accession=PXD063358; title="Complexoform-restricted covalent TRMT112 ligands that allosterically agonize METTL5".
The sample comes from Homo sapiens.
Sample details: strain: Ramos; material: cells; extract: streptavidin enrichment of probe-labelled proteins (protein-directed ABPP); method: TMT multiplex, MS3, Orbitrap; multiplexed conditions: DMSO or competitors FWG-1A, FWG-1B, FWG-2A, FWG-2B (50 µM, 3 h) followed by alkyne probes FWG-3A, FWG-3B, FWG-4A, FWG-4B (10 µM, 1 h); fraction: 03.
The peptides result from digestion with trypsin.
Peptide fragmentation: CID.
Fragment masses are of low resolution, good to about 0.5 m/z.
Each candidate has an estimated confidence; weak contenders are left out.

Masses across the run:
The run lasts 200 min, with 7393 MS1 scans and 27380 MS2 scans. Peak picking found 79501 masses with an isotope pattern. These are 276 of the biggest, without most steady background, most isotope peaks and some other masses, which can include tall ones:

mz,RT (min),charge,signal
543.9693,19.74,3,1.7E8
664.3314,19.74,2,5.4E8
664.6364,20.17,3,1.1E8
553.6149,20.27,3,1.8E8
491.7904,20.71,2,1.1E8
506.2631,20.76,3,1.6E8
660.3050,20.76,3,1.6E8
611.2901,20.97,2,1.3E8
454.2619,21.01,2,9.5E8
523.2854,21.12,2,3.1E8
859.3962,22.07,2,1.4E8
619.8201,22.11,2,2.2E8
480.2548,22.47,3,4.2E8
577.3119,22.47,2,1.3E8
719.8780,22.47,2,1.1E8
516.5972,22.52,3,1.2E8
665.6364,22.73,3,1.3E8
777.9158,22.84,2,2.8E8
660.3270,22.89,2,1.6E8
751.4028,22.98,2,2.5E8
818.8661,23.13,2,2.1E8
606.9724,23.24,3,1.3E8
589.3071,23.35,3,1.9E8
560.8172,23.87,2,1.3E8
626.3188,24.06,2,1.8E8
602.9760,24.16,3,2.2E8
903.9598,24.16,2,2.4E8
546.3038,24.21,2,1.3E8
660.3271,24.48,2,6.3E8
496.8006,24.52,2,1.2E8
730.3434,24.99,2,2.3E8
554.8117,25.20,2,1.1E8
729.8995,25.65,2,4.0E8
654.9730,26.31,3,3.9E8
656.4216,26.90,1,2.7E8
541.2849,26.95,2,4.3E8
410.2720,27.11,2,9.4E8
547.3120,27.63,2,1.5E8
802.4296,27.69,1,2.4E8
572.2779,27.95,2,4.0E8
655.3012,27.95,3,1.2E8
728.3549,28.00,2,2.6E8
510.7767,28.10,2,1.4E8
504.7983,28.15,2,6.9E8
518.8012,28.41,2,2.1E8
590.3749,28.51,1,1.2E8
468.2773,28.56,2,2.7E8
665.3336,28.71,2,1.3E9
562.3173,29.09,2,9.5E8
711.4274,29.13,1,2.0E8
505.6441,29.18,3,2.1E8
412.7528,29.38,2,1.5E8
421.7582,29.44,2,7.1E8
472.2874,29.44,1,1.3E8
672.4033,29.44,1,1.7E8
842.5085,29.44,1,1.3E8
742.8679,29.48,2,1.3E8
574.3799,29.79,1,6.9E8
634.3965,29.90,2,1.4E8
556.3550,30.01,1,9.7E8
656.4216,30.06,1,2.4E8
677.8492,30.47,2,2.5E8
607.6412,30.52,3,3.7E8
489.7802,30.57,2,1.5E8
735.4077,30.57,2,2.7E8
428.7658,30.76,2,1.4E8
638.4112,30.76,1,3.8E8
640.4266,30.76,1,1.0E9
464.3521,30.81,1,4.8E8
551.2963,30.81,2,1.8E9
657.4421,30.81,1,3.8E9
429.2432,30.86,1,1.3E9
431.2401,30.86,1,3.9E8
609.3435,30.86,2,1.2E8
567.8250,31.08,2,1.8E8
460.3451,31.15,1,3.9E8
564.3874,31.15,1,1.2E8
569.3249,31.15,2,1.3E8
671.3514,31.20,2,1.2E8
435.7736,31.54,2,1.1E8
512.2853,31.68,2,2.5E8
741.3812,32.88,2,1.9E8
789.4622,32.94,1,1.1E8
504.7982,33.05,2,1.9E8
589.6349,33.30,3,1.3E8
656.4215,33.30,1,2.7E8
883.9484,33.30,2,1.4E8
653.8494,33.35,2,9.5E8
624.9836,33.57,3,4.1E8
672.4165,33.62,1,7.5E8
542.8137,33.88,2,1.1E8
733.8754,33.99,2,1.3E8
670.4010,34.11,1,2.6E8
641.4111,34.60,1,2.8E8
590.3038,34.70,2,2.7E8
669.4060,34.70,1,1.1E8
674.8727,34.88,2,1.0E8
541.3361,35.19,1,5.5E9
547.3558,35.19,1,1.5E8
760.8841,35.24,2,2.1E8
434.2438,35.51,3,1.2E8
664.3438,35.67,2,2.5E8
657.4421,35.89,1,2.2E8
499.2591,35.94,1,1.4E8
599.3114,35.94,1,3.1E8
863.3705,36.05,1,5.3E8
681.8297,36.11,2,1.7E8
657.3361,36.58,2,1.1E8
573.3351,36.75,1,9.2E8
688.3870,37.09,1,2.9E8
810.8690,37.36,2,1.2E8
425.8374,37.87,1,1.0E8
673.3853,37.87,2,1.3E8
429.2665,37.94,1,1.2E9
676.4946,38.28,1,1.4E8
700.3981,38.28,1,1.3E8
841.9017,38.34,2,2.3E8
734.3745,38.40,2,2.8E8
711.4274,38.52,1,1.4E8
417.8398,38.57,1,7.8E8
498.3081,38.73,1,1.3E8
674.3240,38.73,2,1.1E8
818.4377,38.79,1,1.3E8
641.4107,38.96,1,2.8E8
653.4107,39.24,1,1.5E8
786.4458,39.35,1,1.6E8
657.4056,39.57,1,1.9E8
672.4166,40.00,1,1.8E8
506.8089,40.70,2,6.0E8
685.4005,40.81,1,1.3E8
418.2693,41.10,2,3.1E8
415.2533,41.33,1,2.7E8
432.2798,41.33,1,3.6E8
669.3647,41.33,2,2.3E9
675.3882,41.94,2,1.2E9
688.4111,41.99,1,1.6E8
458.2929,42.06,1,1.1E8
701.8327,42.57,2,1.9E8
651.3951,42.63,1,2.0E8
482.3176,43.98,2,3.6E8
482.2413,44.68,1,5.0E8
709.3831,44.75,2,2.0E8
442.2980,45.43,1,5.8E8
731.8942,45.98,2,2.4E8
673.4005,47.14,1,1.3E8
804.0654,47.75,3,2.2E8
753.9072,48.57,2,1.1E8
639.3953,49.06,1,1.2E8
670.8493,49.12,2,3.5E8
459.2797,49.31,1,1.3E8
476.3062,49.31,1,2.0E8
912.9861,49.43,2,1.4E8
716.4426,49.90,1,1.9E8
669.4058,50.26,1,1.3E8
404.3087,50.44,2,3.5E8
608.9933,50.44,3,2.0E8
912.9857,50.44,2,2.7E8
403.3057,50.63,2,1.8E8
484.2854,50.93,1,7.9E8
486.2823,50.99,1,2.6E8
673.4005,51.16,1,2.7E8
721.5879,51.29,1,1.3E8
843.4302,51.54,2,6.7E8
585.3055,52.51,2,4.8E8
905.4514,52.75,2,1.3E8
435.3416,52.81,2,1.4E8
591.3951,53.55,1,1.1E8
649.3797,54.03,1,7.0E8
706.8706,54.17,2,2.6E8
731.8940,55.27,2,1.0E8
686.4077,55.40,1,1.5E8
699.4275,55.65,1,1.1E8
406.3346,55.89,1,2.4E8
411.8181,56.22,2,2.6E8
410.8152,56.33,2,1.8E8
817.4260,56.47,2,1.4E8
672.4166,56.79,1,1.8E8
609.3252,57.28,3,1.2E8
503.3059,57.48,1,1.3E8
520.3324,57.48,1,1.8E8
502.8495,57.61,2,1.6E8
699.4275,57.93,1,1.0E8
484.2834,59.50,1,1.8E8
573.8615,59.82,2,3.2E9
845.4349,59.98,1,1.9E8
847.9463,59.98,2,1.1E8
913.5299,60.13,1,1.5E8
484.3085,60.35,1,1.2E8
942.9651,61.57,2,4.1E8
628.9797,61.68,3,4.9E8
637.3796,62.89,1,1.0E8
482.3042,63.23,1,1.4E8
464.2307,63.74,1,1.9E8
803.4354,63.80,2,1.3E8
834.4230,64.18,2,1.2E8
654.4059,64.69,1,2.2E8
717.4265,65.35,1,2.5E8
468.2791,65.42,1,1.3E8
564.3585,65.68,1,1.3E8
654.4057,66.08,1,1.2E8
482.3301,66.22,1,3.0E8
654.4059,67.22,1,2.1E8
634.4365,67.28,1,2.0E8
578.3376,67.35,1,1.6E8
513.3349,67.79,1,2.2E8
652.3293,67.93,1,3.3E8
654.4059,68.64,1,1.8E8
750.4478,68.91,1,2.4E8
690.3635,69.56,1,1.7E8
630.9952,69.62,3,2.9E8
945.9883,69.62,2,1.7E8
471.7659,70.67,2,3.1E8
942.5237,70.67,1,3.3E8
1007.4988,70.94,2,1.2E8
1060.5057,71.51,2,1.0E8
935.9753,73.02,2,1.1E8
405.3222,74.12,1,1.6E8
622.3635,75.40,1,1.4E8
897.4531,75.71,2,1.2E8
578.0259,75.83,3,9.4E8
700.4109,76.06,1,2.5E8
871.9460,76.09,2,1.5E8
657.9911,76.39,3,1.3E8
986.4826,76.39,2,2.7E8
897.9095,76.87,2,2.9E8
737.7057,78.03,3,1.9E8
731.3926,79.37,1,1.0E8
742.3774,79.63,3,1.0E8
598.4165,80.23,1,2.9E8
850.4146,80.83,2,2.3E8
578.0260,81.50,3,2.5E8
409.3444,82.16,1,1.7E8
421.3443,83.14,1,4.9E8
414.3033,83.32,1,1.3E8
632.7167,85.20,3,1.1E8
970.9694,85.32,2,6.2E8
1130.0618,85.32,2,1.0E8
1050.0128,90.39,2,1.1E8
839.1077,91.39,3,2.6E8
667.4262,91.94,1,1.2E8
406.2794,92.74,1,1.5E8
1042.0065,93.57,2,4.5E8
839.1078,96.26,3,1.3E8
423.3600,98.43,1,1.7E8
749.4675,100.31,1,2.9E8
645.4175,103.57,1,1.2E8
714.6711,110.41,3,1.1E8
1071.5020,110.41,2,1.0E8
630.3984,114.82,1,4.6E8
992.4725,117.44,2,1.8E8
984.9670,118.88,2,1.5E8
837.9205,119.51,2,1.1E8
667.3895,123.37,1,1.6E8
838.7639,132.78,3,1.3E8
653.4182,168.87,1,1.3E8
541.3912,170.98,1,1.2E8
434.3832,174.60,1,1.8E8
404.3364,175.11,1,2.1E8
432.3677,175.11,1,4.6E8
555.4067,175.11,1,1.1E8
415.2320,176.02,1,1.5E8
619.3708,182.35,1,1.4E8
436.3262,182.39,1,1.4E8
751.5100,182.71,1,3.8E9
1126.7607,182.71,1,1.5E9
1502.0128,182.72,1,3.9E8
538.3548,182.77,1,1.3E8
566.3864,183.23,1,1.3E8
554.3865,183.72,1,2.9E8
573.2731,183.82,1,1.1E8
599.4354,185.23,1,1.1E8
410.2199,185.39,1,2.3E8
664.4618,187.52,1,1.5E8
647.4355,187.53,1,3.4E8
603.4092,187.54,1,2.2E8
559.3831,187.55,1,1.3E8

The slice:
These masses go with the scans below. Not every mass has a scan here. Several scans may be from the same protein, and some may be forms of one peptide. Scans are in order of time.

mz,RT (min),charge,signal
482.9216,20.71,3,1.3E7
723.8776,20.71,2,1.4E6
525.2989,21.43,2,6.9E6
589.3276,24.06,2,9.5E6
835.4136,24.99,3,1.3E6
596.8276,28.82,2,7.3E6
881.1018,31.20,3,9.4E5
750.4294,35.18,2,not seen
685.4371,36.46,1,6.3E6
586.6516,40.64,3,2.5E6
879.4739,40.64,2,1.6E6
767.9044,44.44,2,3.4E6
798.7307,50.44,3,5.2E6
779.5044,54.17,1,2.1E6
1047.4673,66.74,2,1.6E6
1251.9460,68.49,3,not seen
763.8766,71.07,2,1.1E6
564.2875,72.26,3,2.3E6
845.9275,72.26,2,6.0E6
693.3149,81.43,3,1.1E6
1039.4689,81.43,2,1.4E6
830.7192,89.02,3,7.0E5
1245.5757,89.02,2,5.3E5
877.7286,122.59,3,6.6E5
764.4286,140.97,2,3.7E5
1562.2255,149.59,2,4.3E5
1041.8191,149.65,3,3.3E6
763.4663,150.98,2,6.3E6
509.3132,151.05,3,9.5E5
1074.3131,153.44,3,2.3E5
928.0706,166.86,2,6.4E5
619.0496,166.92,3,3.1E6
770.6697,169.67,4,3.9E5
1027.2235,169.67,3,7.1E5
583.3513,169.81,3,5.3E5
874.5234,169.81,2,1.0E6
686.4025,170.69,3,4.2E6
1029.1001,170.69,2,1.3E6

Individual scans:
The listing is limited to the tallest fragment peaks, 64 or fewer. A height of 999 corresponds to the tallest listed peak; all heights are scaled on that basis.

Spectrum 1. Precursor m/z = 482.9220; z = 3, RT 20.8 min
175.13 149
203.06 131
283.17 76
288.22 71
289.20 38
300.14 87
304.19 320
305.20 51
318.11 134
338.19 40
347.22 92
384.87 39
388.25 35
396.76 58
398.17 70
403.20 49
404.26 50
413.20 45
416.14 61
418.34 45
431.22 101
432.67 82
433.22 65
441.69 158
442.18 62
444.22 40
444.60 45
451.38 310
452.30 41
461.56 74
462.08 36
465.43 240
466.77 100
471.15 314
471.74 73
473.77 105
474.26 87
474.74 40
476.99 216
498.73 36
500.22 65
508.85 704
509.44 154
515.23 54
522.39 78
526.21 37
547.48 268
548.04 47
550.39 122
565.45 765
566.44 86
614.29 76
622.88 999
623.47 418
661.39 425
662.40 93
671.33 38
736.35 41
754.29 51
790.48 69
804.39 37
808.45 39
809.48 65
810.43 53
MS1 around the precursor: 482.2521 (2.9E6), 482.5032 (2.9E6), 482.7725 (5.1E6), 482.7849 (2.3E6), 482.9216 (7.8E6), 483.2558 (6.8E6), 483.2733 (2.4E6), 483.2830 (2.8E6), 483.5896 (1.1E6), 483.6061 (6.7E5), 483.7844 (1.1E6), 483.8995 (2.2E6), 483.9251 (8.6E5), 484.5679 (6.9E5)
Best match: DSDLSHVQNK[TMTpro] 99%
Protein: Heterogeneous nuclear ribonucleoprotein Q (SYNCRIP, O60506)
Assignments: 622.88 is y8++, 565.45 is y2 or y7++, 508.85 is y6++, 451.38 is y1, 547.48 is y2-H2O, 465.43 is y5++, 476.99 is precursor-H2O+++, 441.69 is b8++, 175.13 is a2, 318.11 is b3, 203.06 is b2, 431.22 is b4, 347.22 is y3++, 300.14 is b3-H2O, 432.67 is b8-H2O++, 754.29 is b7, 413.20 is b4-H2O, 452.30 is y1 iso1, 736.35 is b7-H2O, 498.73 is b9++

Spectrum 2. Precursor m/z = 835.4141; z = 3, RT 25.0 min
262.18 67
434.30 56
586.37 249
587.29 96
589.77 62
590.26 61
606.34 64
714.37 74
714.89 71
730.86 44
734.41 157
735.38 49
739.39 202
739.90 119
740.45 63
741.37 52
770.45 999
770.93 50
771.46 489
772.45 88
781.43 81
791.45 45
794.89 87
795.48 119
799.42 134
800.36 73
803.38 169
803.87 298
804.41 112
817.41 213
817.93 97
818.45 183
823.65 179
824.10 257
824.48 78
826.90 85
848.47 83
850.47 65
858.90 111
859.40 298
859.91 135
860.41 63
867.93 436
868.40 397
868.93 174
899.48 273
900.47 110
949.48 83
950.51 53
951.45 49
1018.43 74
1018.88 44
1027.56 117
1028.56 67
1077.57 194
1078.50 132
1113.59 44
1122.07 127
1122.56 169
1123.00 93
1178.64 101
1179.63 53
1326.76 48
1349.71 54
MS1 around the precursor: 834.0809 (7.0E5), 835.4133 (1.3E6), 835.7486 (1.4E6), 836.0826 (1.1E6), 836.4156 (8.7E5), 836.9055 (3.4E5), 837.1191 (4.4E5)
Best match: [TMTpro]-ETAQNTQTGNQQEPSPNLSR 99%
Protein: Structure-specific endonuclease subunit SLX4 (SLX4, Q8IY92)
Assignments: 770.45 is y7, 867.93 is b13++, 803.87 is b12++, 899.48 is y8, 586.37 is y5, 739.39 is b11++, 1077.57 is b7, 734.41 is b4, 1078.50 is b7 iso1, 1122.07 is b18++, 1027.56 is y9, 858.90 is b13-H2O++, 900.47 is y8 iso1, 1178.64 is b8, 587.29 is y5 iso1, 848.47 is b5, 949.48 is b6, 714.37 is y13++, 1028.56 is y9 iso1, 262.18 is y2, 606.34 is b3, 434.30 is b1, 1349.71 is b10, 950.51 is b6 iso1, 1179.63 is b8 iso1, 735.38 is b4 iso1, 1326.76 is y12

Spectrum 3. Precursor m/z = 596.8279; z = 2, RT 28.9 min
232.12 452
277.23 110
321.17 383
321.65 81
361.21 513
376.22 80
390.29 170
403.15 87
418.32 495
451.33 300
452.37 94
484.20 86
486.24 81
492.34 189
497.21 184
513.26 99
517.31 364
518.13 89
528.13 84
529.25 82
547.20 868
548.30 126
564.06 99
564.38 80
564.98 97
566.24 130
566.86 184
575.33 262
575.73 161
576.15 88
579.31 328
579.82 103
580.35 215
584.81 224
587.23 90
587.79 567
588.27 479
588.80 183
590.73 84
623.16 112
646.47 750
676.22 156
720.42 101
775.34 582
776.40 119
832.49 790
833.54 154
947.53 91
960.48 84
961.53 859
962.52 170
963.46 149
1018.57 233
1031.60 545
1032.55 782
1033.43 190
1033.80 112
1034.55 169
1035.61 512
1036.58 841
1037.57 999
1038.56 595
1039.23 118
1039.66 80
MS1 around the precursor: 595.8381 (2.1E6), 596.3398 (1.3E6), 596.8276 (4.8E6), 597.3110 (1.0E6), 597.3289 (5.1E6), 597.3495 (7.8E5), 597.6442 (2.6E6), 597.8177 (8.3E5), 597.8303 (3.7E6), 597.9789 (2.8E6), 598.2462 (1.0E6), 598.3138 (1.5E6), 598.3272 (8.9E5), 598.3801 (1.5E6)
Best match: [TMTpro]-LVEGEEGR 99%
Protein: Hexokinase-2 (HK2, P52789) (or a close relative)
Assignments: 547.20 is y5, 961.53 is b6, 832.49 is b5, 646.47 is b3, 775.34 is y7, 587.79 is precursor-H2O++, 361.21 is y3, 418.32 is b1, 232.12 is y2, 517.31 is b2, 1018.57 is b7, 390.29 is a1, 962.52 is b6 iso1, 676.22 is y6, 833.54 is b5 iso1, 548.30 is y5 iso1, 776.40 is y7 iso1, 518.13 is b2 iso1

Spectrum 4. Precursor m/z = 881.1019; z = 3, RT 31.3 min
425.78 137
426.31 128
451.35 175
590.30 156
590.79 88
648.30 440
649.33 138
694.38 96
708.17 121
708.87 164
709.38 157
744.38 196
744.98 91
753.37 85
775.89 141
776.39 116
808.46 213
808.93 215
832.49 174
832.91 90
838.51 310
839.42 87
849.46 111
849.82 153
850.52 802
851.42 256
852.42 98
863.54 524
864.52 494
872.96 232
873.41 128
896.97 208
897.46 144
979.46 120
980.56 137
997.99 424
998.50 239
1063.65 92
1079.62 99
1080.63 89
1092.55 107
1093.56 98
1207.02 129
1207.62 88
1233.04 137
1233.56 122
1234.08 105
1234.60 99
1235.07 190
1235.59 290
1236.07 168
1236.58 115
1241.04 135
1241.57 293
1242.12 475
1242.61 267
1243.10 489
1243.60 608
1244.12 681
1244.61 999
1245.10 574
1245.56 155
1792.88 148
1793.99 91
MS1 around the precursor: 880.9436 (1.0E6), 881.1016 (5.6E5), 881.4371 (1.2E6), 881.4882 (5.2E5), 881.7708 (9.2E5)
Best match: [TMTpro]-GGNDSDELANGEVGGDRNEK[TMTpro] 90%
Protein: Transport and Golgi organization protein 1 homolog (MIA3, Q5JRA6)
Assignments: 850.52 is y4, 648.30 is b4, 851.42 is y4 iso1, 451.35 is y1, 775.89 is y12++, 649.33 is b4 iso1, 425.78 is y4++ or b6++, 979.46 is b7, 1092.55 is b8, 1079.62 is y7, 694.38 is y3

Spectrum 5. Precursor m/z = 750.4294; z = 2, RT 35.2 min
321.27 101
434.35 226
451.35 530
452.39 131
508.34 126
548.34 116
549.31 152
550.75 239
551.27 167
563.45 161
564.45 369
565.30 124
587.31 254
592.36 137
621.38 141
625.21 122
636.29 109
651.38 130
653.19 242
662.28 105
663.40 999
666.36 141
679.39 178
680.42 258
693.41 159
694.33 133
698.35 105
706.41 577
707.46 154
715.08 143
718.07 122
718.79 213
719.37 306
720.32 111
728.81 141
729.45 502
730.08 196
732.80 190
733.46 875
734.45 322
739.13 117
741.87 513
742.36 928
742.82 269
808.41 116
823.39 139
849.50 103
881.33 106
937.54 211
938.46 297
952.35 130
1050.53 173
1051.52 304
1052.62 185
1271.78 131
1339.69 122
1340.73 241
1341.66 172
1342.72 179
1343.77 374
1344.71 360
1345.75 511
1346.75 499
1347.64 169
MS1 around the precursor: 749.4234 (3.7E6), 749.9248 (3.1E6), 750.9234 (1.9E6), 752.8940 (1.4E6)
Best match: unassigned

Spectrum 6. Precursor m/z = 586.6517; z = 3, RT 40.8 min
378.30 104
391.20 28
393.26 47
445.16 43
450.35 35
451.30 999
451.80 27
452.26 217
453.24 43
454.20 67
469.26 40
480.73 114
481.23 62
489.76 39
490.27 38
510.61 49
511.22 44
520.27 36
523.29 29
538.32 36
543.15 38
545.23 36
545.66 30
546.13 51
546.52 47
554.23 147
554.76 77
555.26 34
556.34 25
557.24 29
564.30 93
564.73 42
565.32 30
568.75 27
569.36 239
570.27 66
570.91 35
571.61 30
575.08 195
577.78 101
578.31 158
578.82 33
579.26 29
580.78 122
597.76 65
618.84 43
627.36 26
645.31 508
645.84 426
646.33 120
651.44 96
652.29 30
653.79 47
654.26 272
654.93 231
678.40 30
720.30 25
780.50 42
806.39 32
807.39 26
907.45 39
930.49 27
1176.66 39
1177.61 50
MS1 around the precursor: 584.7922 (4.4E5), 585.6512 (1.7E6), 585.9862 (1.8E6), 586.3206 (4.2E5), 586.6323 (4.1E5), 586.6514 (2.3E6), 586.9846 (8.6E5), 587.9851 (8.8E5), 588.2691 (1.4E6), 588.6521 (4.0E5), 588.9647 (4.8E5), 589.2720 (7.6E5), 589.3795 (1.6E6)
Best match: [TMTpro]-DEEQTAESIK[TMTpro] 99%
Protein: DNA replication licensing factor MCM6 (MCM6, Q14566)
Assignments: 451.30 is y1, 645.31 is b9-H2O++, 654.26 is b9++, 554.23 is b7++, 580.78 is precursor-H2O+++, 480.73 is b6-H2O++, 651.44 is y3, 564.30 is y2, 780.50 is y4, 907.45 is b5, 806.39 is b4, 652.29 is y3 iso1, 678.40 is b3

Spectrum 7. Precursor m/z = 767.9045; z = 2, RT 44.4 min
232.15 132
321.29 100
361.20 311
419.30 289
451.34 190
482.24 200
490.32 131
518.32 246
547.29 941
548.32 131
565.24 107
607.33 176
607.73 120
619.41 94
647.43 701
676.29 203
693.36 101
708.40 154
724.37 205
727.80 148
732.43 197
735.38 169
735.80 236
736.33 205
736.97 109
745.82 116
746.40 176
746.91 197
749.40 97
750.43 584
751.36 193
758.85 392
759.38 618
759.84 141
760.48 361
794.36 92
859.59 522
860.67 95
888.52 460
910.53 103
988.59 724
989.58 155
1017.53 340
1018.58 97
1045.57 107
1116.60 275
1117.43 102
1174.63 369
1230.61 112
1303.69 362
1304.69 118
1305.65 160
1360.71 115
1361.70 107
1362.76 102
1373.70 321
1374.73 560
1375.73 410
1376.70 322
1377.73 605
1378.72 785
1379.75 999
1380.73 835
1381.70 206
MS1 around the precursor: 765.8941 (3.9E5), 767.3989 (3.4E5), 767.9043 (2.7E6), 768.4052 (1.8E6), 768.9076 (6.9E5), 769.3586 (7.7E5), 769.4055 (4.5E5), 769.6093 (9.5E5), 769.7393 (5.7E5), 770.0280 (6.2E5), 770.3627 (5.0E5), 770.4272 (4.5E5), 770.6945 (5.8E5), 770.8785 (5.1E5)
Relative to scan 3, the neutral mass is about 342.15 Da heavier. Shared peaks include scan 3's y2, y3, y5 and y6. Shifted by that mass: scan 3's b2 to 859.59 (b5 here), b3 to 988.59 (b6 here), b5 to 1174.63 (b8 here), b6 to 1303.69 (b9 here), b7 to 1360.71 (b10 here).
Best match: [TMTpro]-NVELVEGEEGR 99%
Protein: Hexokinase-2 (HK2, P52789)
Assignments: 547.29 is y5, 988.59 is b6, 647.43 is b3, 859.59 is b5, 888.52 is y8, 758.85 is precursor-H2O++, 1174.63 is b8, 1303.69 is b9, 1017.53 is y9, 361.20 is y3, 419.30 is b1, 1116.60 is y10, 518.32 is b2, 676.29 is y6, 732.43 is a4, 989.58 is b6 iso1, 232.15 is y2, 548.32 is y5 iso1, 490.32 is y4 or a2, 1304.69 is b9 iso1, 1360.71 is b10, 1361.70 is b10 iso1, 1045.57 is b7, 1117.43 is y10 iso1, 1018.58 is y9 iso1, 860.67 is b5 iso1, 619.41 is a3

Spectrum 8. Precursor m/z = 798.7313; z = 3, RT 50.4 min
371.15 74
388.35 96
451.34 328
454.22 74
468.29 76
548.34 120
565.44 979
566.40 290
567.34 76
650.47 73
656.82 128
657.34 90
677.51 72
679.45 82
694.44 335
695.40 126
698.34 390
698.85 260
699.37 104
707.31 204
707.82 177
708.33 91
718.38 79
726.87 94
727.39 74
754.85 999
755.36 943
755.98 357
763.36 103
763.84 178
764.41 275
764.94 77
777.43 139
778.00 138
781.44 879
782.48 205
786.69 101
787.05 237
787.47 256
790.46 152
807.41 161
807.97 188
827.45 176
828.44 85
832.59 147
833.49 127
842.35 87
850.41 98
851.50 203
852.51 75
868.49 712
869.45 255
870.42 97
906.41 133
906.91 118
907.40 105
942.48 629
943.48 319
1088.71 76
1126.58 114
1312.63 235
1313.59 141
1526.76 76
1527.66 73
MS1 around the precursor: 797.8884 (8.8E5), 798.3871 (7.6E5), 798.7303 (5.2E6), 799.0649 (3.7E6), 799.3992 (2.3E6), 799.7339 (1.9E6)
Best match: [TMTpro]-YTEEDPSGETLSSENK[TMTpro] 99%
Protein: DNA excision repair protein ERCC-6-like (ERCC6L, Q2NKX8)
Assignments: 754.85 is b11-H2O++, 565.44 is y2, 781.44 is y4, 868.49 is y5, 942.48 is b5, 698.34 is b3 or b10-H2O++, 694.44 is y3, 451.34 is y1, 943.48 is b5 iso1, 566.40 is y2 iso1, 869.45 is y5 iso1, 1312.63 is b9, 782.48 is y4 iso1, 707.31 is b10++, 763.84 is b11++, 827.45 is b4, 807.41 is b12++, 1313.59 is b9 iso1, 906.41 is b14-H2O++, 656.82 is b9++, 695.40 is y3 iso1, 548.34 is y2-NH3, 1126.58 is b7, 726.87 is y11++, 828.44 is b4 iso1, 1526.76 is b11, 468.29 is b1, 1527.66 is b11 iso1, 677.51 is y3-NH3

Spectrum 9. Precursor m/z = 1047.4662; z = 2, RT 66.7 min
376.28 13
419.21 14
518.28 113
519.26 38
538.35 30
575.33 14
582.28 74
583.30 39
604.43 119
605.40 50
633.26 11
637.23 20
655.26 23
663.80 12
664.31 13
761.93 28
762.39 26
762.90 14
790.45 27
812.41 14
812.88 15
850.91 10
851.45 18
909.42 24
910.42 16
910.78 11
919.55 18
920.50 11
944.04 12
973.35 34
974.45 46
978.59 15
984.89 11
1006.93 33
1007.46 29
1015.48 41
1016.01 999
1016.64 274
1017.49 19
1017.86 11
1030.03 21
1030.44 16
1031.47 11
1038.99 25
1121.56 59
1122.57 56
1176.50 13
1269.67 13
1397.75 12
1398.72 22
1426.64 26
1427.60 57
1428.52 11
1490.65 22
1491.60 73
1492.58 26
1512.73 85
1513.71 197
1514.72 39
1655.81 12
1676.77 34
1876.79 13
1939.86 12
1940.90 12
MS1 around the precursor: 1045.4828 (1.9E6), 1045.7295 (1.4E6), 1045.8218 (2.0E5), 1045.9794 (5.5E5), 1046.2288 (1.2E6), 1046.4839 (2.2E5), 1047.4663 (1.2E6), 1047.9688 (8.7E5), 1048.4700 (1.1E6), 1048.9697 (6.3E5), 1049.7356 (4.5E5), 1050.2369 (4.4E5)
Best match: [TMTpro]-ALDGEESDFEDYPM[Oxidation]R 90%
Protein: Spindle and kinetochore-associated protein 3 (SKA3, Q8IX90)
Assignments: 604.43 is b3, 1512.73 is b11, 582.28 is y4, 1121.56 is b8, 605.40 is b3 iso1, 973.35 is y7, 790.45 is b5, 762.39 is a5, 1490.65 is y12, 419.21 is y3, 376.28 is b1

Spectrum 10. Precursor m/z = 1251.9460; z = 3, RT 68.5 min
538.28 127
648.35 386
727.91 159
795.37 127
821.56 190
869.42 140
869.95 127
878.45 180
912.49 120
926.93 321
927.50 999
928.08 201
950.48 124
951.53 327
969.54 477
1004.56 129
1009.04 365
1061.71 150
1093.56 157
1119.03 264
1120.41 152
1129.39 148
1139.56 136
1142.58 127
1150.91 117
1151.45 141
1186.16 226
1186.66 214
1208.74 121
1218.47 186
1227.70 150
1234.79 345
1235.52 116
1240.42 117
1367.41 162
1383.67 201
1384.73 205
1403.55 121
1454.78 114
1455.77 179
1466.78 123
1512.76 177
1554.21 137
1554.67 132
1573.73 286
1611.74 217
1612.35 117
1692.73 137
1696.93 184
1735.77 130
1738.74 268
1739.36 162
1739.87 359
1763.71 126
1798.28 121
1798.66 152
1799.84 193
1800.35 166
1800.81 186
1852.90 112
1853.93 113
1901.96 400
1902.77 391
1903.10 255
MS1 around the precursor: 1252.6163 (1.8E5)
Best match: [TMTpro]-LDDSSEAK[TMTpro]GPEDYPEEGVEESSGEASK[TMTpro] 99%
Protein: DNA excision repair protein ERCC-6-like (ERCC6L, Q2NKX8)
Assignments: 969.54 is y7, 1901.96 is y15, 1902.77 is y15 iso1, 648.35 is b3, 951.53 is y15++ or b6, 926.93 is b12++, 1738.74 is y14, 1186.16 is b16++, 1611.74 is y25++, 1383.67 is y11, 821.56 is y13++, 1512.76 is y12, 727.91 is b8++, 1227.70 is y9, 869.42 is b11++, 1554.21 is y24++, 1004.56 is b7-H2O, 538.28 is y2, 795.37 is y5, 1466.78 is y22++, 1150.91 is y19++, 1454.78 is b8, 1853.93 is b12 iso1, 1852.90 is b12

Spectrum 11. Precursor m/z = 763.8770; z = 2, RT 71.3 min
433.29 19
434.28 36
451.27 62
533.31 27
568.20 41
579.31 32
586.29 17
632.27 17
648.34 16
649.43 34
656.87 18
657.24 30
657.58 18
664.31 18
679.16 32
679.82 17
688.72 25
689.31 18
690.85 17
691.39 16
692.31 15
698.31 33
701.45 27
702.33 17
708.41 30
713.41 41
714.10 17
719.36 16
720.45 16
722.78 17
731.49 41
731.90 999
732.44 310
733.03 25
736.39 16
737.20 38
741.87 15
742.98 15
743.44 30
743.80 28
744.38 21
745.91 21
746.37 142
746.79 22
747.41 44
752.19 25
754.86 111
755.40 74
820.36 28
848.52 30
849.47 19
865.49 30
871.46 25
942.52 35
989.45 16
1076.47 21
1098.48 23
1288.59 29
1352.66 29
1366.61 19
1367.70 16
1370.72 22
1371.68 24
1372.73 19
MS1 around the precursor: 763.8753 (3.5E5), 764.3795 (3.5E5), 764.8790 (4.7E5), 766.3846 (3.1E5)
Best match: [TMTpro]-EVWEM[Oxidation]ELDR 90%
Protein: RING finger protein 214 (RNF214, Q8ND24)
Assignments: 754.86 is precursor-H2O++, 434.28 is b1, 848.52 is b4, 1352.66 is b8, 701.45 is b3-H2O, 533.31 is b2, 1076.47 is y8-NH3, 849.47 is b4 iso1

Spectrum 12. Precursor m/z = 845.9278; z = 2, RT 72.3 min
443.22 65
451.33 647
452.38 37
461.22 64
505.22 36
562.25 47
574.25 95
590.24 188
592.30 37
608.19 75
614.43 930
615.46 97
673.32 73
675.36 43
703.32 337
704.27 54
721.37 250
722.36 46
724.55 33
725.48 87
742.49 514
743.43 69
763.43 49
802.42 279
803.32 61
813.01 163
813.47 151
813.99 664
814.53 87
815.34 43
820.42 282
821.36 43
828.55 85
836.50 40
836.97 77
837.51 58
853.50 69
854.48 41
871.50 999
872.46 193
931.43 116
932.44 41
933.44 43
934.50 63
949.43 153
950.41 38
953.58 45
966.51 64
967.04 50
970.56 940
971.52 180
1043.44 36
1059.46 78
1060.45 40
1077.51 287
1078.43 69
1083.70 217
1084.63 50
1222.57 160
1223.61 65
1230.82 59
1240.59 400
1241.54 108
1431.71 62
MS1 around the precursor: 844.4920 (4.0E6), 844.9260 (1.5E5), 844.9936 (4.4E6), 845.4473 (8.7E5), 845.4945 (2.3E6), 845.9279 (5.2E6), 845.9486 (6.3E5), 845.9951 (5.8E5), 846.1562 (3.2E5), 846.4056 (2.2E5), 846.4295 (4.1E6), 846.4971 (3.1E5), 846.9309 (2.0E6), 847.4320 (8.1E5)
Best match: ESEDFIVEQYK[TMTpro] 99%
Protein: DNA replication licensing factor MCM6 (MCM6, Q14566)
Assignments: 871.50 is y4, 970.56 is y5, 614.43 is y2, 451.33 is y1, 742.49 is y3, 1240.59 is b10, 703.32 is b6-H2O, 1077.51 is b9, 820.42 is b7, 802.42 is b7-H2O, 721.37 is b6, 1083.70 is y6, 872.46 is y4 iso1, 590.24 is b5-H2O, 971.52 is y5 iso1, 1222.57 is b10-H2O, 949.43 is b8, 931.43 is b8-H2O, 1241.54 is b10 iso1, 615.46 is y2 iso1, 725.48 is y3-NH3, 1059.46 is b9-H2O, 836.97 is precursor-H2O++, 608.19 is b5, 743.43 is y3 iso1, 853.50 is y4-H2O, 1078.43 is b9 iso1, 443.22 is b4-H2O, 461.22 is b4, 803.32 is b7-H2O iso1, 1230.82 is y7, 704.27 is b6-H2O iso1, 1084.63 is y6 iso1, 722.36 is b6 iso1, 953.58 is y5-NH3, 821.36 is b7 iso1, 932.44 is b8-H2O iso1, 950.41 is b8 iso1, 452.38 is y1 iso1, 724.55 is y3-H2O

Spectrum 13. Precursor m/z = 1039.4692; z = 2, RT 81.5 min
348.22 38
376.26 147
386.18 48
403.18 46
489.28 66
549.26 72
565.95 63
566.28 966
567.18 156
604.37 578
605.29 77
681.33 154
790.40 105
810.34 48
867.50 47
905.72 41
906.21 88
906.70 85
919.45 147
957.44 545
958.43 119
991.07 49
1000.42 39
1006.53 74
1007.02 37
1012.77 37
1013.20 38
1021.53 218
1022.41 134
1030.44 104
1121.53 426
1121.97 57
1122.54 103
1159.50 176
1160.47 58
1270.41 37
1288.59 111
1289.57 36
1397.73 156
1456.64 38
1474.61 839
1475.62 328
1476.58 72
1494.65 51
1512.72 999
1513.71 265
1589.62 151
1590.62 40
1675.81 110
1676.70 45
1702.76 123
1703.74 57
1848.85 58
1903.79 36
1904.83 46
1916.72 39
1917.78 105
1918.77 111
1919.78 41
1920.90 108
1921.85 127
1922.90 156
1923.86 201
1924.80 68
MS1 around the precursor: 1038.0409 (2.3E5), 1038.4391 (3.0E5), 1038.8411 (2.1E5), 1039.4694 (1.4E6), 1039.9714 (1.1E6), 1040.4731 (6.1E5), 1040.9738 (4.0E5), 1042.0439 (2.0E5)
Compared with scan 9, this peptide measures about 15.99 Da lighter. Recurring here: scan 9's b1, b3, b5, b8 and b11. Moved by the same mass: scan 9's y3 to 403.18, y4 to 566.28, y7 to 957.44, y12 to 1474.61.
Best match: [TMTpro]-ALDGEESDFEDYPMR 99%
Protein: Spindle and kinetochore-associated protein 3 (SKA3, Q8IX90)
Assignments: 1512.72 is b11, 566.28 is y4, 1474.61 is y12, 604.37 is b3, 957.44 is y7, 1121.53 is b8, 1475.62 is y12 iso1, 1513.71 is b11 iso1, 1159.50 is y9, 1397.73 is b10, 567.18 is y4 iso1, 681.33 is y5, 1589.62 is y13, 376.26 is b1, 919.45 is b6, 1702.76 is y14, 958.43 is y7 iso1, 1288.59 is y10, 1675.81 is b12, 790.40 is b5, 1030.44 is precursor-H2O++, 605.29 is b3 iso1, 1006.53 is b7, 549.26 is y4-NH3, 489.28 is b2, 1160.47 is y9 iso1, 1703.74 is y14 iso1, 1494.65 is b11-H2O, 386.18 is y3-NH3, 810.34 is y6, 1904.83 is b14 iso1, 403.18 is y3, 1676.70 is b12 iso1, 1590.62 is y13 iso1, 348.22 is a1, 1456.64 is y12-H2O, 1270.41 is y10-H2O, 1289.57 is y10 iso1, 1903.79 is b14

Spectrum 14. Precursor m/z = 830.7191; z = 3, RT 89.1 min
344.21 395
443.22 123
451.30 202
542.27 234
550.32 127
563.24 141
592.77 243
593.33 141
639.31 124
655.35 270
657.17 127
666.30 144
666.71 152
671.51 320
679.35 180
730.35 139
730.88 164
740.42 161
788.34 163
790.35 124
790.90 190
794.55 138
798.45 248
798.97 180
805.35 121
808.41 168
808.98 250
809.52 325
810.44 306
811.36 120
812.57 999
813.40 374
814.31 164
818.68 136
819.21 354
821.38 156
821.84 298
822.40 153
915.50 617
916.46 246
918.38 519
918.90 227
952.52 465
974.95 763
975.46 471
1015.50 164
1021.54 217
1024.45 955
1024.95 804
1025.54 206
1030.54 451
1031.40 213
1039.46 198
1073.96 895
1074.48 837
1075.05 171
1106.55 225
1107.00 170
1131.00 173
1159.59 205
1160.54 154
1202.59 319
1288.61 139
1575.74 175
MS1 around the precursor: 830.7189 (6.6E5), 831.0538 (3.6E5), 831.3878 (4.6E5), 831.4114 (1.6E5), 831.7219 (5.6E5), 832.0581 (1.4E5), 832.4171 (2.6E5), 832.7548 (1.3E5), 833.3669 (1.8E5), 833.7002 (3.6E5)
Best match: [TMTpro]-GSTEGSESYEEDPYLVVNPN 99%
Protein: DNA replication licensing factor MCM6 (MCM6, Q14566)
Assignments: 1024.45 is b16++, 1073.96 is b17++, 974.95 is b15++, 915.50 is y8, 918.38 is b14++, 952.52 is b7, 1030.54 is y9, 344.21 is y3, 1202.59 is b9, 655.35 is y6, 916.46 is y8 iso1, 542.27 is y5, 1021.54 is b8-H2O, 1031.40 is y9 iso1, 1159.59 is y10, 1039.46 is b8, 679.35 is b4, 1575.74 is b12, 1131.00 is b18++, 1015.50 is b16-H2O++, 730.88 is b11++, 788.34 is b12++, 1160.54 is y10 iso1, 666.30 is b10++, 1288.61 is y11, 550.32 is b3, 443.22 is y4, 805.35 is b6-H2O

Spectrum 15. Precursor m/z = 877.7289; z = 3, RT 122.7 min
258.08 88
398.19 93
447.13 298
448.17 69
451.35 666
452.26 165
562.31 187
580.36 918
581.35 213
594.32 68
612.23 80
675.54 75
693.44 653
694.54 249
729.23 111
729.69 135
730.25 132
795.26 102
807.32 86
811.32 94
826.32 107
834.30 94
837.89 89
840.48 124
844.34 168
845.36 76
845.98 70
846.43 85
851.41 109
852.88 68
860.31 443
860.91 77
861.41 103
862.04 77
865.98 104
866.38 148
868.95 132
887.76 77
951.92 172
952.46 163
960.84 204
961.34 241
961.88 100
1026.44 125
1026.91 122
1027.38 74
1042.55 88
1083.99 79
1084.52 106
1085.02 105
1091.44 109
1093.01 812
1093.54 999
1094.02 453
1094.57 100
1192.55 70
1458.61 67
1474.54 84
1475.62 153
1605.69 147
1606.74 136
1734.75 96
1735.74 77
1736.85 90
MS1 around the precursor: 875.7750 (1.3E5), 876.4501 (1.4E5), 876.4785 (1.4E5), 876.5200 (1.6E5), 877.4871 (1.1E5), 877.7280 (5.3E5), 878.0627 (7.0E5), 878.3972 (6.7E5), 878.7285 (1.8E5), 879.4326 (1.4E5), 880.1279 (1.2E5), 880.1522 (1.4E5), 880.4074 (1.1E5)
Best match: [Acetyl]-M[Oxidation]EQPGQDPTSDDVMDSFLEK[TMTpro] 99%
Protein: Tetratricopeptide repeat protein 4 (TTC4, O95801)
Assignments: 580.36 is y2, 1093.01 is y17++, 451.35 is y1, 693.44 is y3, 447.13 is b3, 694.54 is y3 iso1, 581.35 is y2 iso1, 960.84 is b17-H2O++, 562.31 is y2-H2O, 951.92 is y14++, 844.34 is b7, 452.26 is y1 iso1, 729.69 is b13++, 1026.44 is b18++, 840.48 is y4, 729.23 is b6, 826.32 is b7-H2O, 795.26 is b14++ or y11++, 1042.55 is y6, 1083.99 is y17-H2O++, 845.36 is b7 iso1, 675.54 is y3-H2O, 845.98 is y12++, 448.17 is b3 iso1, 852.88 is b15++, 1458.61 is b13

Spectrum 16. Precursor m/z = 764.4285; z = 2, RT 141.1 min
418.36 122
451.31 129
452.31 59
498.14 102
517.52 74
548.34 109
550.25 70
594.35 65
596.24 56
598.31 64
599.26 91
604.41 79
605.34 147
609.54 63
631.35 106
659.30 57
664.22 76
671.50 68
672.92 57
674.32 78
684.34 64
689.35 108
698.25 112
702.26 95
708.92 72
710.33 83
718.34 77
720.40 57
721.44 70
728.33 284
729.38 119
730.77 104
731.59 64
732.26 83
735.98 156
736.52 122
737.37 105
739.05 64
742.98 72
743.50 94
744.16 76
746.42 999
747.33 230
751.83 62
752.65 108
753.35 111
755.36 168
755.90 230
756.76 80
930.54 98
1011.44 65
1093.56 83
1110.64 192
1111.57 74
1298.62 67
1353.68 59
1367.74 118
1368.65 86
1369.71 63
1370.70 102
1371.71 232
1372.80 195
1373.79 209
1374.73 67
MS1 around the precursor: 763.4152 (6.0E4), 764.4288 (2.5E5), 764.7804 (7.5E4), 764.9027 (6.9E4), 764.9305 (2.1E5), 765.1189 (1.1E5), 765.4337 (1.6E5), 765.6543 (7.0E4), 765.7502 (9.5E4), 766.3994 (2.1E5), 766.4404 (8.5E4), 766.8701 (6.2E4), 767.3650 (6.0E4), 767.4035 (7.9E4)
Best match: [TMTpro]-LVSYYYFLR 90%
Protein: Heparan sulfate 2-O-sulfotransferase 1 (HS2ST1, Q7LGA3)
Assignments: 1110.64 is y8, 755.36 is precursor-H2O++, 418.36 is b1, 930.54 is b5, 1093.56 is b6, 604.41 is b3, 517.52 is b2, 1111.57 is y8 iso1, 1011.44 is y7, 598.31 is y4, 1353.68 is b8

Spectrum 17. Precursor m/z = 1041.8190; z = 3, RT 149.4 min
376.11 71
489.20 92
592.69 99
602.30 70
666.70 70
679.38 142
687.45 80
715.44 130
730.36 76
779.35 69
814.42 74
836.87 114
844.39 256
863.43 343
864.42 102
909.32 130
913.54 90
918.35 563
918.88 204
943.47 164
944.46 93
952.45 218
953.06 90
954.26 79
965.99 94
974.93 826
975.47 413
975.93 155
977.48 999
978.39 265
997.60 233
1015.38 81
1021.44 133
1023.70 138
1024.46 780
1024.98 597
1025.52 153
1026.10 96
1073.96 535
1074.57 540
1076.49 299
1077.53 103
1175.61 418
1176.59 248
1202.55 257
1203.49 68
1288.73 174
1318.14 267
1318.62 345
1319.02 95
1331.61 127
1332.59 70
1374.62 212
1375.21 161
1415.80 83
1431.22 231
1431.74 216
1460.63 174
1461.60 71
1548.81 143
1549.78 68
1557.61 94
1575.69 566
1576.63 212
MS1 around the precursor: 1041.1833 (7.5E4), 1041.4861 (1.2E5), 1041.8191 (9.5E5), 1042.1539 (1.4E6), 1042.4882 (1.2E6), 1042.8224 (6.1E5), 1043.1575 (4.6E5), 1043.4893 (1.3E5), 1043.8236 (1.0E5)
Compared with scan 14, the neutral mass is about 633.30 Da heavier. Recurring here: that scan's b4, b7, b9, b12, b14++, b15++, b16++ and b17++. Shifted by that mass: that scan's y3 to 977.48 (y8 here), y4 to 1076.49 (y9 here), y5 to 1175.61 (y10 here), y6 to 1288.73 (y11 here), y8 to 1548.81 (y13 here).
Best match: [TMTpro]-GSTEGSESYEEDPYLVVNPNYLLED 99%
Protein: DNA replication licensing factor MCM6 (MCM6, Q14566)
Assignments: 977.48 is y8, 974.93 is b15++, 1024.46 is b16++, 1575.69 is b12, 918.35 is b14++, 1073.96 is b17++, 1175.61 is y10, 863.43 is y7, 1076.49 is y9, 1318.14 is b21++, 978.39 is y8 iso1, 1202.55 is b9, 1176.59 is y10 iso1, 1431.22 is b23++, 952.45 is b7, 1374.62 is b22++, 1576.63 is b12 iso1, 1288.73 is y11, 1460.63 is b11, 1548.81 is y13, 679.38 is b4, 1021.44 is b8-H2O, 1331.61 is b10, 836.87 is b13++, 1077.53 is y9 iso1, 864.42 is y7 iso1, 965.99 is b15-H2O++, 489.20 is y4, 376.11 is y3, 1461.60 is b11 iso1, 1332.59 is b10 iso1, 779.35 is b12-H2O++, 1549.78 is y13 iso1, 1203.49 is b9 iso1

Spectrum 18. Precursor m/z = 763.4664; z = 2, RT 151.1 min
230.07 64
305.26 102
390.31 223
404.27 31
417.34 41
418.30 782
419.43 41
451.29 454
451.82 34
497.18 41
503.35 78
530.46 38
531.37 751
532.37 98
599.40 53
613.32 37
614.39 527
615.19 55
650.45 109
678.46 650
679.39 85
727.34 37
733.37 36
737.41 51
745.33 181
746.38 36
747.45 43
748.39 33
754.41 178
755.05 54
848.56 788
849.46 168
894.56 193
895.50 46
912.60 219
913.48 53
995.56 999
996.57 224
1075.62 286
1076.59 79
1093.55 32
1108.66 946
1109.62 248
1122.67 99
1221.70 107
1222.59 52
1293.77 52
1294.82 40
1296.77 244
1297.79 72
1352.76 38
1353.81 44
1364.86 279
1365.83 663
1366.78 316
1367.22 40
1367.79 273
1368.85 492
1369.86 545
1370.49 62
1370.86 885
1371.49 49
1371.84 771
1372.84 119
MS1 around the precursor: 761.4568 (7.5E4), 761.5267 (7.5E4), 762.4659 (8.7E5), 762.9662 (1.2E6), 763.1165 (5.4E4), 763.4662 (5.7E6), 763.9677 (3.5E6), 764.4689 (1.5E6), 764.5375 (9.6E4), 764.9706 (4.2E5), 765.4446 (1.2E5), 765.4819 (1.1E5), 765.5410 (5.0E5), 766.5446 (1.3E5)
Best match: [TMTpro]-LLFSFYK[TMTpro] 98%
Protein: Fc receptor-like A (FCRLA, Q7L513)
Assignments: 995.56 is y5, 1108.66 is y6, 848.56 is y4, 418.30 is b1, 531.37 is b2, 678.46 is b3, 614.39 is y2, 451.29 is y1, 1075.62 is b6, 1109.62 is y6 iso1, 996.57 is y5 iso1, 390.31 is a1, 912.60 is b5, 894.56 is b5-H2O, 754.41 is precursor-H2O++, 849.46 is y4 iso1, 650.45 is a3, 532.37 is b2 iso1, 679.39 is b3 iso1, 1076.59 is b6 iso1, 503.35 is a2, 615.19 is y2 iso1, 913.48 is b5 iso1, 737.41 is a4, 895.50 is b5-H2O iso1, 747.45 is b4-H2O, 419.43 is b1 iso1

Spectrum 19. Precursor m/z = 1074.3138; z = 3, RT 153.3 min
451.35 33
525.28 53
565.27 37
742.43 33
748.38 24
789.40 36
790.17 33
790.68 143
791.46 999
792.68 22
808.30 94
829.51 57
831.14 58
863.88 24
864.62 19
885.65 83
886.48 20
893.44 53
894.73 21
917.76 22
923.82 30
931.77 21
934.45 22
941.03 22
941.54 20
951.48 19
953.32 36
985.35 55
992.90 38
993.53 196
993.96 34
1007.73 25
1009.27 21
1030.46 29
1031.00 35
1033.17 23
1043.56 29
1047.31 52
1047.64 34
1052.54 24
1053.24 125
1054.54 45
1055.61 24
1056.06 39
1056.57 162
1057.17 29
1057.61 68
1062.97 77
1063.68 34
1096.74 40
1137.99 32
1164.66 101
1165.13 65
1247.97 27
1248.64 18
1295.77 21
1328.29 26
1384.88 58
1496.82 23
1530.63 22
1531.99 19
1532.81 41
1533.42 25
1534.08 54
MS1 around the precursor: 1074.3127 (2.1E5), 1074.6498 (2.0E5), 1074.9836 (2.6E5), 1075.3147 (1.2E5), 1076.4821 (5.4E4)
Best match: [Acetyl]-SLPLNPK[TMTpro]PFLNGLTGK[TMTpro]PVM[Oxidation]VK[TMTpro] 90%
Protein: Small nuclear ribonucleoprotein F (SNRPF, P62306)
Assignments: 993.53 is y19+++, 1164.66 is b16++, 1384.88 is y17++, 893.44 is y5, 1096.74 is b7, 451.35 is y1, 941.03 is y12++

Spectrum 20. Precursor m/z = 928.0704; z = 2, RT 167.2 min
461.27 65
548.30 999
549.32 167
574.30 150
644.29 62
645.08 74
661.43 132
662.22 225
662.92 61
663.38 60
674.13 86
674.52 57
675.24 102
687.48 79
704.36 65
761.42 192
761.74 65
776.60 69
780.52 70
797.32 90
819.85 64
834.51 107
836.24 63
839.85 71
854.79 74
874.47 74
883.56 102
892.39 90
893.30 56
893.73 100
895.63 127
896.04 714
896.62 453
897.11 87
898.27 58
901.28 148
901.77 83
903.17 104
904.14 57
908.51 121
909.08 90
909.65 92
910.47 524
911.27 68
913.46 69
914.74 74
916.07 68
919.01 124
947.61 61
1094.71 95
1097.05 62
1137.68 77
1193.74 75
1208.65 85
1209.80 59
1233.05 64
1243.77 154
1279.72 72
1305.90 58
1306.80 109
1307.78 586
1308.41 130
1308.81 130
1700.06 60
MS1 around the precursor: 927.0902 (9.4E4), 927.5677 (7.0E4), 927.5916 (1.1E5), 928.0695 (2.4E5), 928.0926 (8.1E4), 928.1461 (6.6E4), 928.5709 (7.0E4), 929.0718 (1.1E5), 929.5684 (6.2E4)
Best match: [TMTpro]-GVLLM[Oxidation]LFGGVPK[TMTpro] 99%
Protein: DNA replication licensing factor MCM6 (MCM6, Q14566)
Assignments: 548.30 is y2, 1307.78 is b10, 761.42 is y5, 549.32 is y2 iso1, 574.30 is b3, 919.01 is precursor-H2O++, 908.51 is y6, 834.51 is b5, 1094.71 is b7, 1208.65 is b9, 687.48 is b4, 1279.72 is a10, 704.36 is y4, 461.27 is b2, 947.61 is b6, 1209.80 is b9 iso1

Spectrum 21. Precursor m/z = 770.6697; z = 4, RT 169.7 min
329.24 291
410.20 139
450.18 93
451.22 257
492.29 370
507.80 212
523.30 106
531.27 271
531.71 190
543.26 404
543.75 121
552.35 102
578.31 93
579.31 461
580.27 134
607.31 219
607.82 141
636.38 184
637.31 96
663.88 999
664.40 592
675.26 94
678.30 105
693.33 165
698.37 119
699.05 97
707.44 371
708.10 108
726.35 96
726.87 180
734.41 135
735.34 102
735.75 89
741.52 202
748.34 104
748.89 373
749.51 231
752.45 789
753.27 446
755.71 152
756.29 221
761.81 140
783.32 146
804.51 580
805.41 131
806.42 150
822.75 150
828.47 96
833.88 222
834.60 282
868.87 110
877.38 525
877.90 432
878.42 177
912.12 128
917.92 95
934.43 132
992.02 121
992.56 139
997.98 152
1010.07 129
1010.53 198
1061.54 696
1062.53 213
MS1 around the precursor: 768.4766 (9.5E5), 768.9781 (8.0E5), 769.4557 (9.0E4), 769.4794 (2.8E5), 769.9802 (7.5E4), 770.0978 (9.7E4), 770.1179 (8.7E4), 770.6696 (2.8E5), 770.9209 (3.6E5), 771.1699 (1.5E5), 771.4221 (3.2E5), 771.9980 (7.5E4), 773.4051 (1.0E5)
Best match: [TMTpro]-ALFPAPLAQISTPM[Oxidation]FLPSAQVSYPGR 99%
Protein: RING finger protein 214 (RNF214, Q8ND24)
Assignments: 1061.54 is y10, 804.51 is b5, 579.31 is y5, 877.90 is y16++, 492.29 is y4, 329.24 is y3, 531.27 is y10++, 833.88 is y15++, 1062.53 is y10 iso1, 636.38 is b3, 997.98 is y18++, 806.42 is y7, 783.32 is y14++, 580.27 is y5 iso1, 805.41 is b5 iso1, 1010.07 is b16++, 678.30 is y6, 637.31 is b3 iso1

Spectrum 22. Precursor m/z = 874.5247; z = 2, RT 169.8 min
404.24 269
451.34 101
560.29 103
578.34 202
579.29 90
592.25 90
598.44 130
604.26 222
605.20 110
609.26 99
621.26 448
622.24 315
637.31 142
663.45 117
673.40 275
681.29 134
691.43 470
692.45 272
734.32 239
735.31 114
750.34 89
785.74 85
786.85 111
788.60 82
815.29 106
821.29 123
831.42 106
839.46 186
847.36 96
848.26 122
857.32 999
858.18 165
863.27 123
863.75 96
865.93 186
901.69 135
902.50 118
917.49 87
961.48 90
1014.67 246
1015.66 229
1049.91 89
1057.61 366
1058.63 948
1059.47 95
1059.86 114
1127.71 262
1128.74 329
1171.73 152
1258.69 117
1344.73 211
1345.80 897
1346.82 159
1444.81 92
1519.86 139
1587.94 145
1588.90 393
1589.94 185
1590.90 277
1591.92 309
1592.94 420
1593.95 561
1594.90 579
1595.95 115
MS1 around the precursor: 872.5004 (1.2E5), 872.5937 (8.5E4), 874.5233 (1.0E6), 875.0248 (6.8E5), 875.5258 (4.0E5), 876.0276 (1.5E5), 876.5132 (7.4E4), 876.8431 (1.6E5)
Best match: [TMTpro]-VSSLPLLLPYWR 99%
Protein: Isoamyl acetate-hydrolyzing esterase 1 homolog (IAH1, Q2TAA2)
Assignments: 691.43 is b4, 621.26 is y4, 1057.61 is y8, 673.40 is b4-H2O, 692.45 is b4 iso1, 404.24 is b1, 1127.71 is b8, 1014.67 is b7, 734.32 is y5, 604.26 is y4-NH3, 1344.73 is y11, 578.34 is b3, 901.69 is b6, 663.45 is a4, 735.31 is y5 iso1, 605.20 is y4-NH3 iso1, 560.29 is b3-H2O, 847.36 is y6, 579.29 is b3 iso1, 788.60 is b5

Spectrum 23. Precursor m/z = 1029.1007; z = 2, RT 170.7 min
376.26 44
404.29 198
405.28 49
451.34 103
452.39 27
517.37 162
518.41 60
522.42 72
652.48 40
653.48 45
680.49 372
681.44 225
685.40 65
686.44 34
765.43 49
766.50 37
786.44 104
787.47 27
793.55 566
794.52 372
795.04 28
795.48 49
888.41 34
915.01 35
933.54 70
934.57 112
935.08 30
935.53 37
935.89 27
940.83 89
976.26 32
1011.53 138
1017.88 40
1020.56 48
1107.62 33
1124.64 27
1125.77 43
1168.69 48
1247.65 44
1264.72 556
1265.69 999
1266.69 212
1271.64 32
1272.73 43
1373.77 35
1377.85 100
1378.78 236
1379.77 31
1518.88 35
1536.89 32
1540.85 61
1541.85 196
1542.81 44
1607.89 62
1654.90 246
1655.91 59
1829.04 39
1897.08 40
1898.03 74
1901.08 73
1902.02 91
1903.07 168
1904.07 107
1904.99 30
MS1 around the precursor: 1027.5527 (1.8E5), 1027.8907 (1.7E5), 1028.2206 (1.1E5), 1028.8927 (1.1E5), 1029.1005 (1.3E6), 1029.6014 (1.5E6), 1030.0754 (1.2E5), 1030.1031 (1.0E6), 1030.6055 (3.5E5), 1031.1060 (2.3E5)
Best match: [TMTpro]-VLYLPSFFTYAK[TMTpro] 99%
Protein: Mitochondrial carrier homolog 1 (MTCH1, Q9NZJ7)
Assignments: 793.55 is b4, 1264.72 is y8, 680.49 is b3, 794.52 is b4 iso1, 404.29 is b1, 517.37 is b2, 786.44 is y4, 451.34 is y1, 1377.85 is y9, 522.42 is y2, 933.54 is y5, 685.40 is y3, 1540.85 is y10, 518.41 is b2 iso1, 405.28 is b1 iso1, 1247.65 is y8-NH3, 376.26 is a1, 652.48 is a3, 1518.88 is b10-NH3, 686.44 is y3 iso1, 1107.62 is b7-NH3, 1271.64 is b8, 787.47 is y4 iso1, 1124.64 is b7, 452.39 is y1 iso1

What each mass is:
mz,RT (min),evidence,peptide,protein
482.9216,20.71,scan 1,DSDLSHVQNK[TMTpro],SYNCRIP
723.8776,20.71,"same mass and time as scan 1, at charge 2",DSDLSHVQNK[TMTpro],SYNCRIP
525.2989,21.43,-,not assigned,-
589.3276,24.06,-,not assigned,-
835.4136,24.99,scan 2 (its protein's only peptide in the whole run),[TMTpro]-ETAQNTQTGNQQEPSPNLSR,SLX4 (rests on one peptide)
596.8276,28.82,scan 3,[TMTpro]-LVEGEEGR,HK2 (or a close relative)
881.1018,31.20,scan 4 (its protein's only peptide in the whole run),[TMTpro]-GGNDSDELANGEVGGDRNEK[TMTpro],MIA3 (rests on one peptide)
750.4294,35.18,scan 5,not assigned,-
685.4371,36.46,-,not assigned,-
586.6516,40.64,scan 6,[TMTpro]-DEEQTAESIK[TMTpro],MCM6
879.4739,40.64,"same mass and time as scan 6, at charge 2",[TMTpro]-DEEQTAESIK[TMTpro],MCM6
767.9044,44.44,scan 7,[TMTpro]-NVELVEGEEGR,HK2
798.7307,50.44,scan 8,[TMTpro]-YTEEDPSGETLSSENK[TMTpro],ERCC6L
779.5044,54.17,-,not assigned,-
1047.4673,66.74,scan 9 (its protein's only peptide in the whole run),[TMTpro]-ALDGEESDFEDYPM[Oxidation]R,SKA3 (rests on one peptide)
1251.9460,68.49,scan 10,[TMTpro]-LDDSSEAK[TMTpro]GPEDYPEEGVEESSGEASK[TMTpro],ERCC6L
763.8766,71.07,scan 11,[TMTpro]-EVWEM[Oxidation]ELDR,RNF214
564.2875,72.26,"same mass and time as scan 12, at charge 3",ESEDFIVEQYK[TMTpro],MCM6
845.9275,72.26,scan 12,ESEDFIVEQYK[TMTpro],MCM6
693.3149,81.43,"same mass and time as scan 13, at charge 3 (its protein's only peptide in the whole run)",[TMTpro]-ALDGEESDFEDYPMR,SKA3 (rests on one peptide)
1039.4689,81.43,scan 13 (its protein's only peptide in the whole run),[TMTpro]-ALDGEESDFEDYPMR,SKA3 (rests on one peptide)
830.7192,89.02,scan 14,[TMTpro]-GSTEGSESYEEDPYLVVNPN,MCM6
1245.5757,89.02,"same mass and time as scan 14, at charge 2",[TMTpro]-GSTEGSESYEEDPYLVVNPN,MCM6
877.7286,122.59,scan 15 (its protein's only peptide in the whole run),[Acetyl]-M[Oxidation]EQPGQDPTSDDVMDSFLEK[TMTpro],TTC4 (rests on one peptide)
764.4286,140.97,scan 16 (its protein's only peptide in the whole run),[TMTpro]-LVSYYYFLR,HS2ST1 (rests on one peptide)
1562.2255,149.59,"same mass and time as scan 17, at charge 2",[TMTpro]-GSTEGSESYEEDPYLVVNPNYLLED,MCM6
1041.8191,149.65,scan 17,[TMTpro]-GSTEGSESYEEDPYLVVNPNYLLED,MCM6
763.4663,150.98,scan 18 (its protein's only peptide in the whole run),[TMTpro]-LLFSFYK[TMTpro],FCRLA (rests on one peptide)
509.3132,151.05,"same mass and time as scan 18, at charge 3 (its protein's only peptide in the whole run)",[TMTpro]-LLFSFYK[TMTpro],FCRLA (rests on one peptide)
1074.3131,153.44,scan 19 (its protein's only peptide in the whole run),[Acetyl]-SLPLNPK[TMTpro]PFLNGLTGK[TMTpro]PVM[Oxidation]VK[TMTpro],SNRPF (rests on one peptide)
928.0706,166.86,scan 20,[TMTpro]-GVLLM[Oxidation]LFGGVPK[TMTpro],MCM6
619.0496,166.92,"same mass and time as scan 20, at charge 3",[TMTpro]-GVLLM[Oxidation]LFGGVPK[TMTpro],MCM6
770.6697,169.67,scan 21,[TMTpro]-ALFPAPLAQISTPM[Oxidation]FLPSAQVSYPGR,RNF214
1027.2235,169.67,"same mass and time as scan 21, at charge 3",[TMTpro]-ALFPAPLAQISTPM[Oxidation]FLPSAQVSYPGR,RNF214
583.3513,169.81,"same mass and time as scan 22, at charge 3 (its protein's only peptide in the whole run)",[TMTpro]-VSSLPLLLPYWR,IAH1 (rests on one peptide)
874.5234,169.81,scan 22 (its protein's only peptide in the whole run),[TMTpro]-VSSLPLLLPYWR,IAH1 (rests on one peptide)
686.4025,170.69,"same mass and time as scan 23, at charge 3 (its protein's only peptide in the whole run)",[TMTpro]-VLYLPSFFTYAK[TMTpro],MTCH1 (rests on one peptide)
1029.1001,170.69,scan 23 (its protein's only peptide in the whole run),[TMTpro]-VLYLPSFFTYAK[TMTpro],MTCH1 (rests on one peptide)

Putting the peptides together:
- Scans 3 and 7: 2 peptides of Hexokinase-2 (HK2, P52789). These scans cover residues 692-702 of its 917 residues. 1 of the peptides could also come from a close relative.
- Scans 6, 12, 14, 17 and 20: 5 peptides of DNA replication licensing factor MCM6 (MCM6, Q14566). These scans cover residues 317-326, 367-378, 589-599 and 797-821 of its 821 residues.
- Scans 8 and 10: 2 peptides of DNA excision repair protein ERCC-6-like (ERCC6L, Q2NKX8). These scans cover residues 1114-1156 of its 1250 residues.
- Scans 11 and 21: 2 peptides of RING finger protein 214 (RNF214, Q8ND24). These scans cover residues 321-329 and 622-647 of its 703 residues.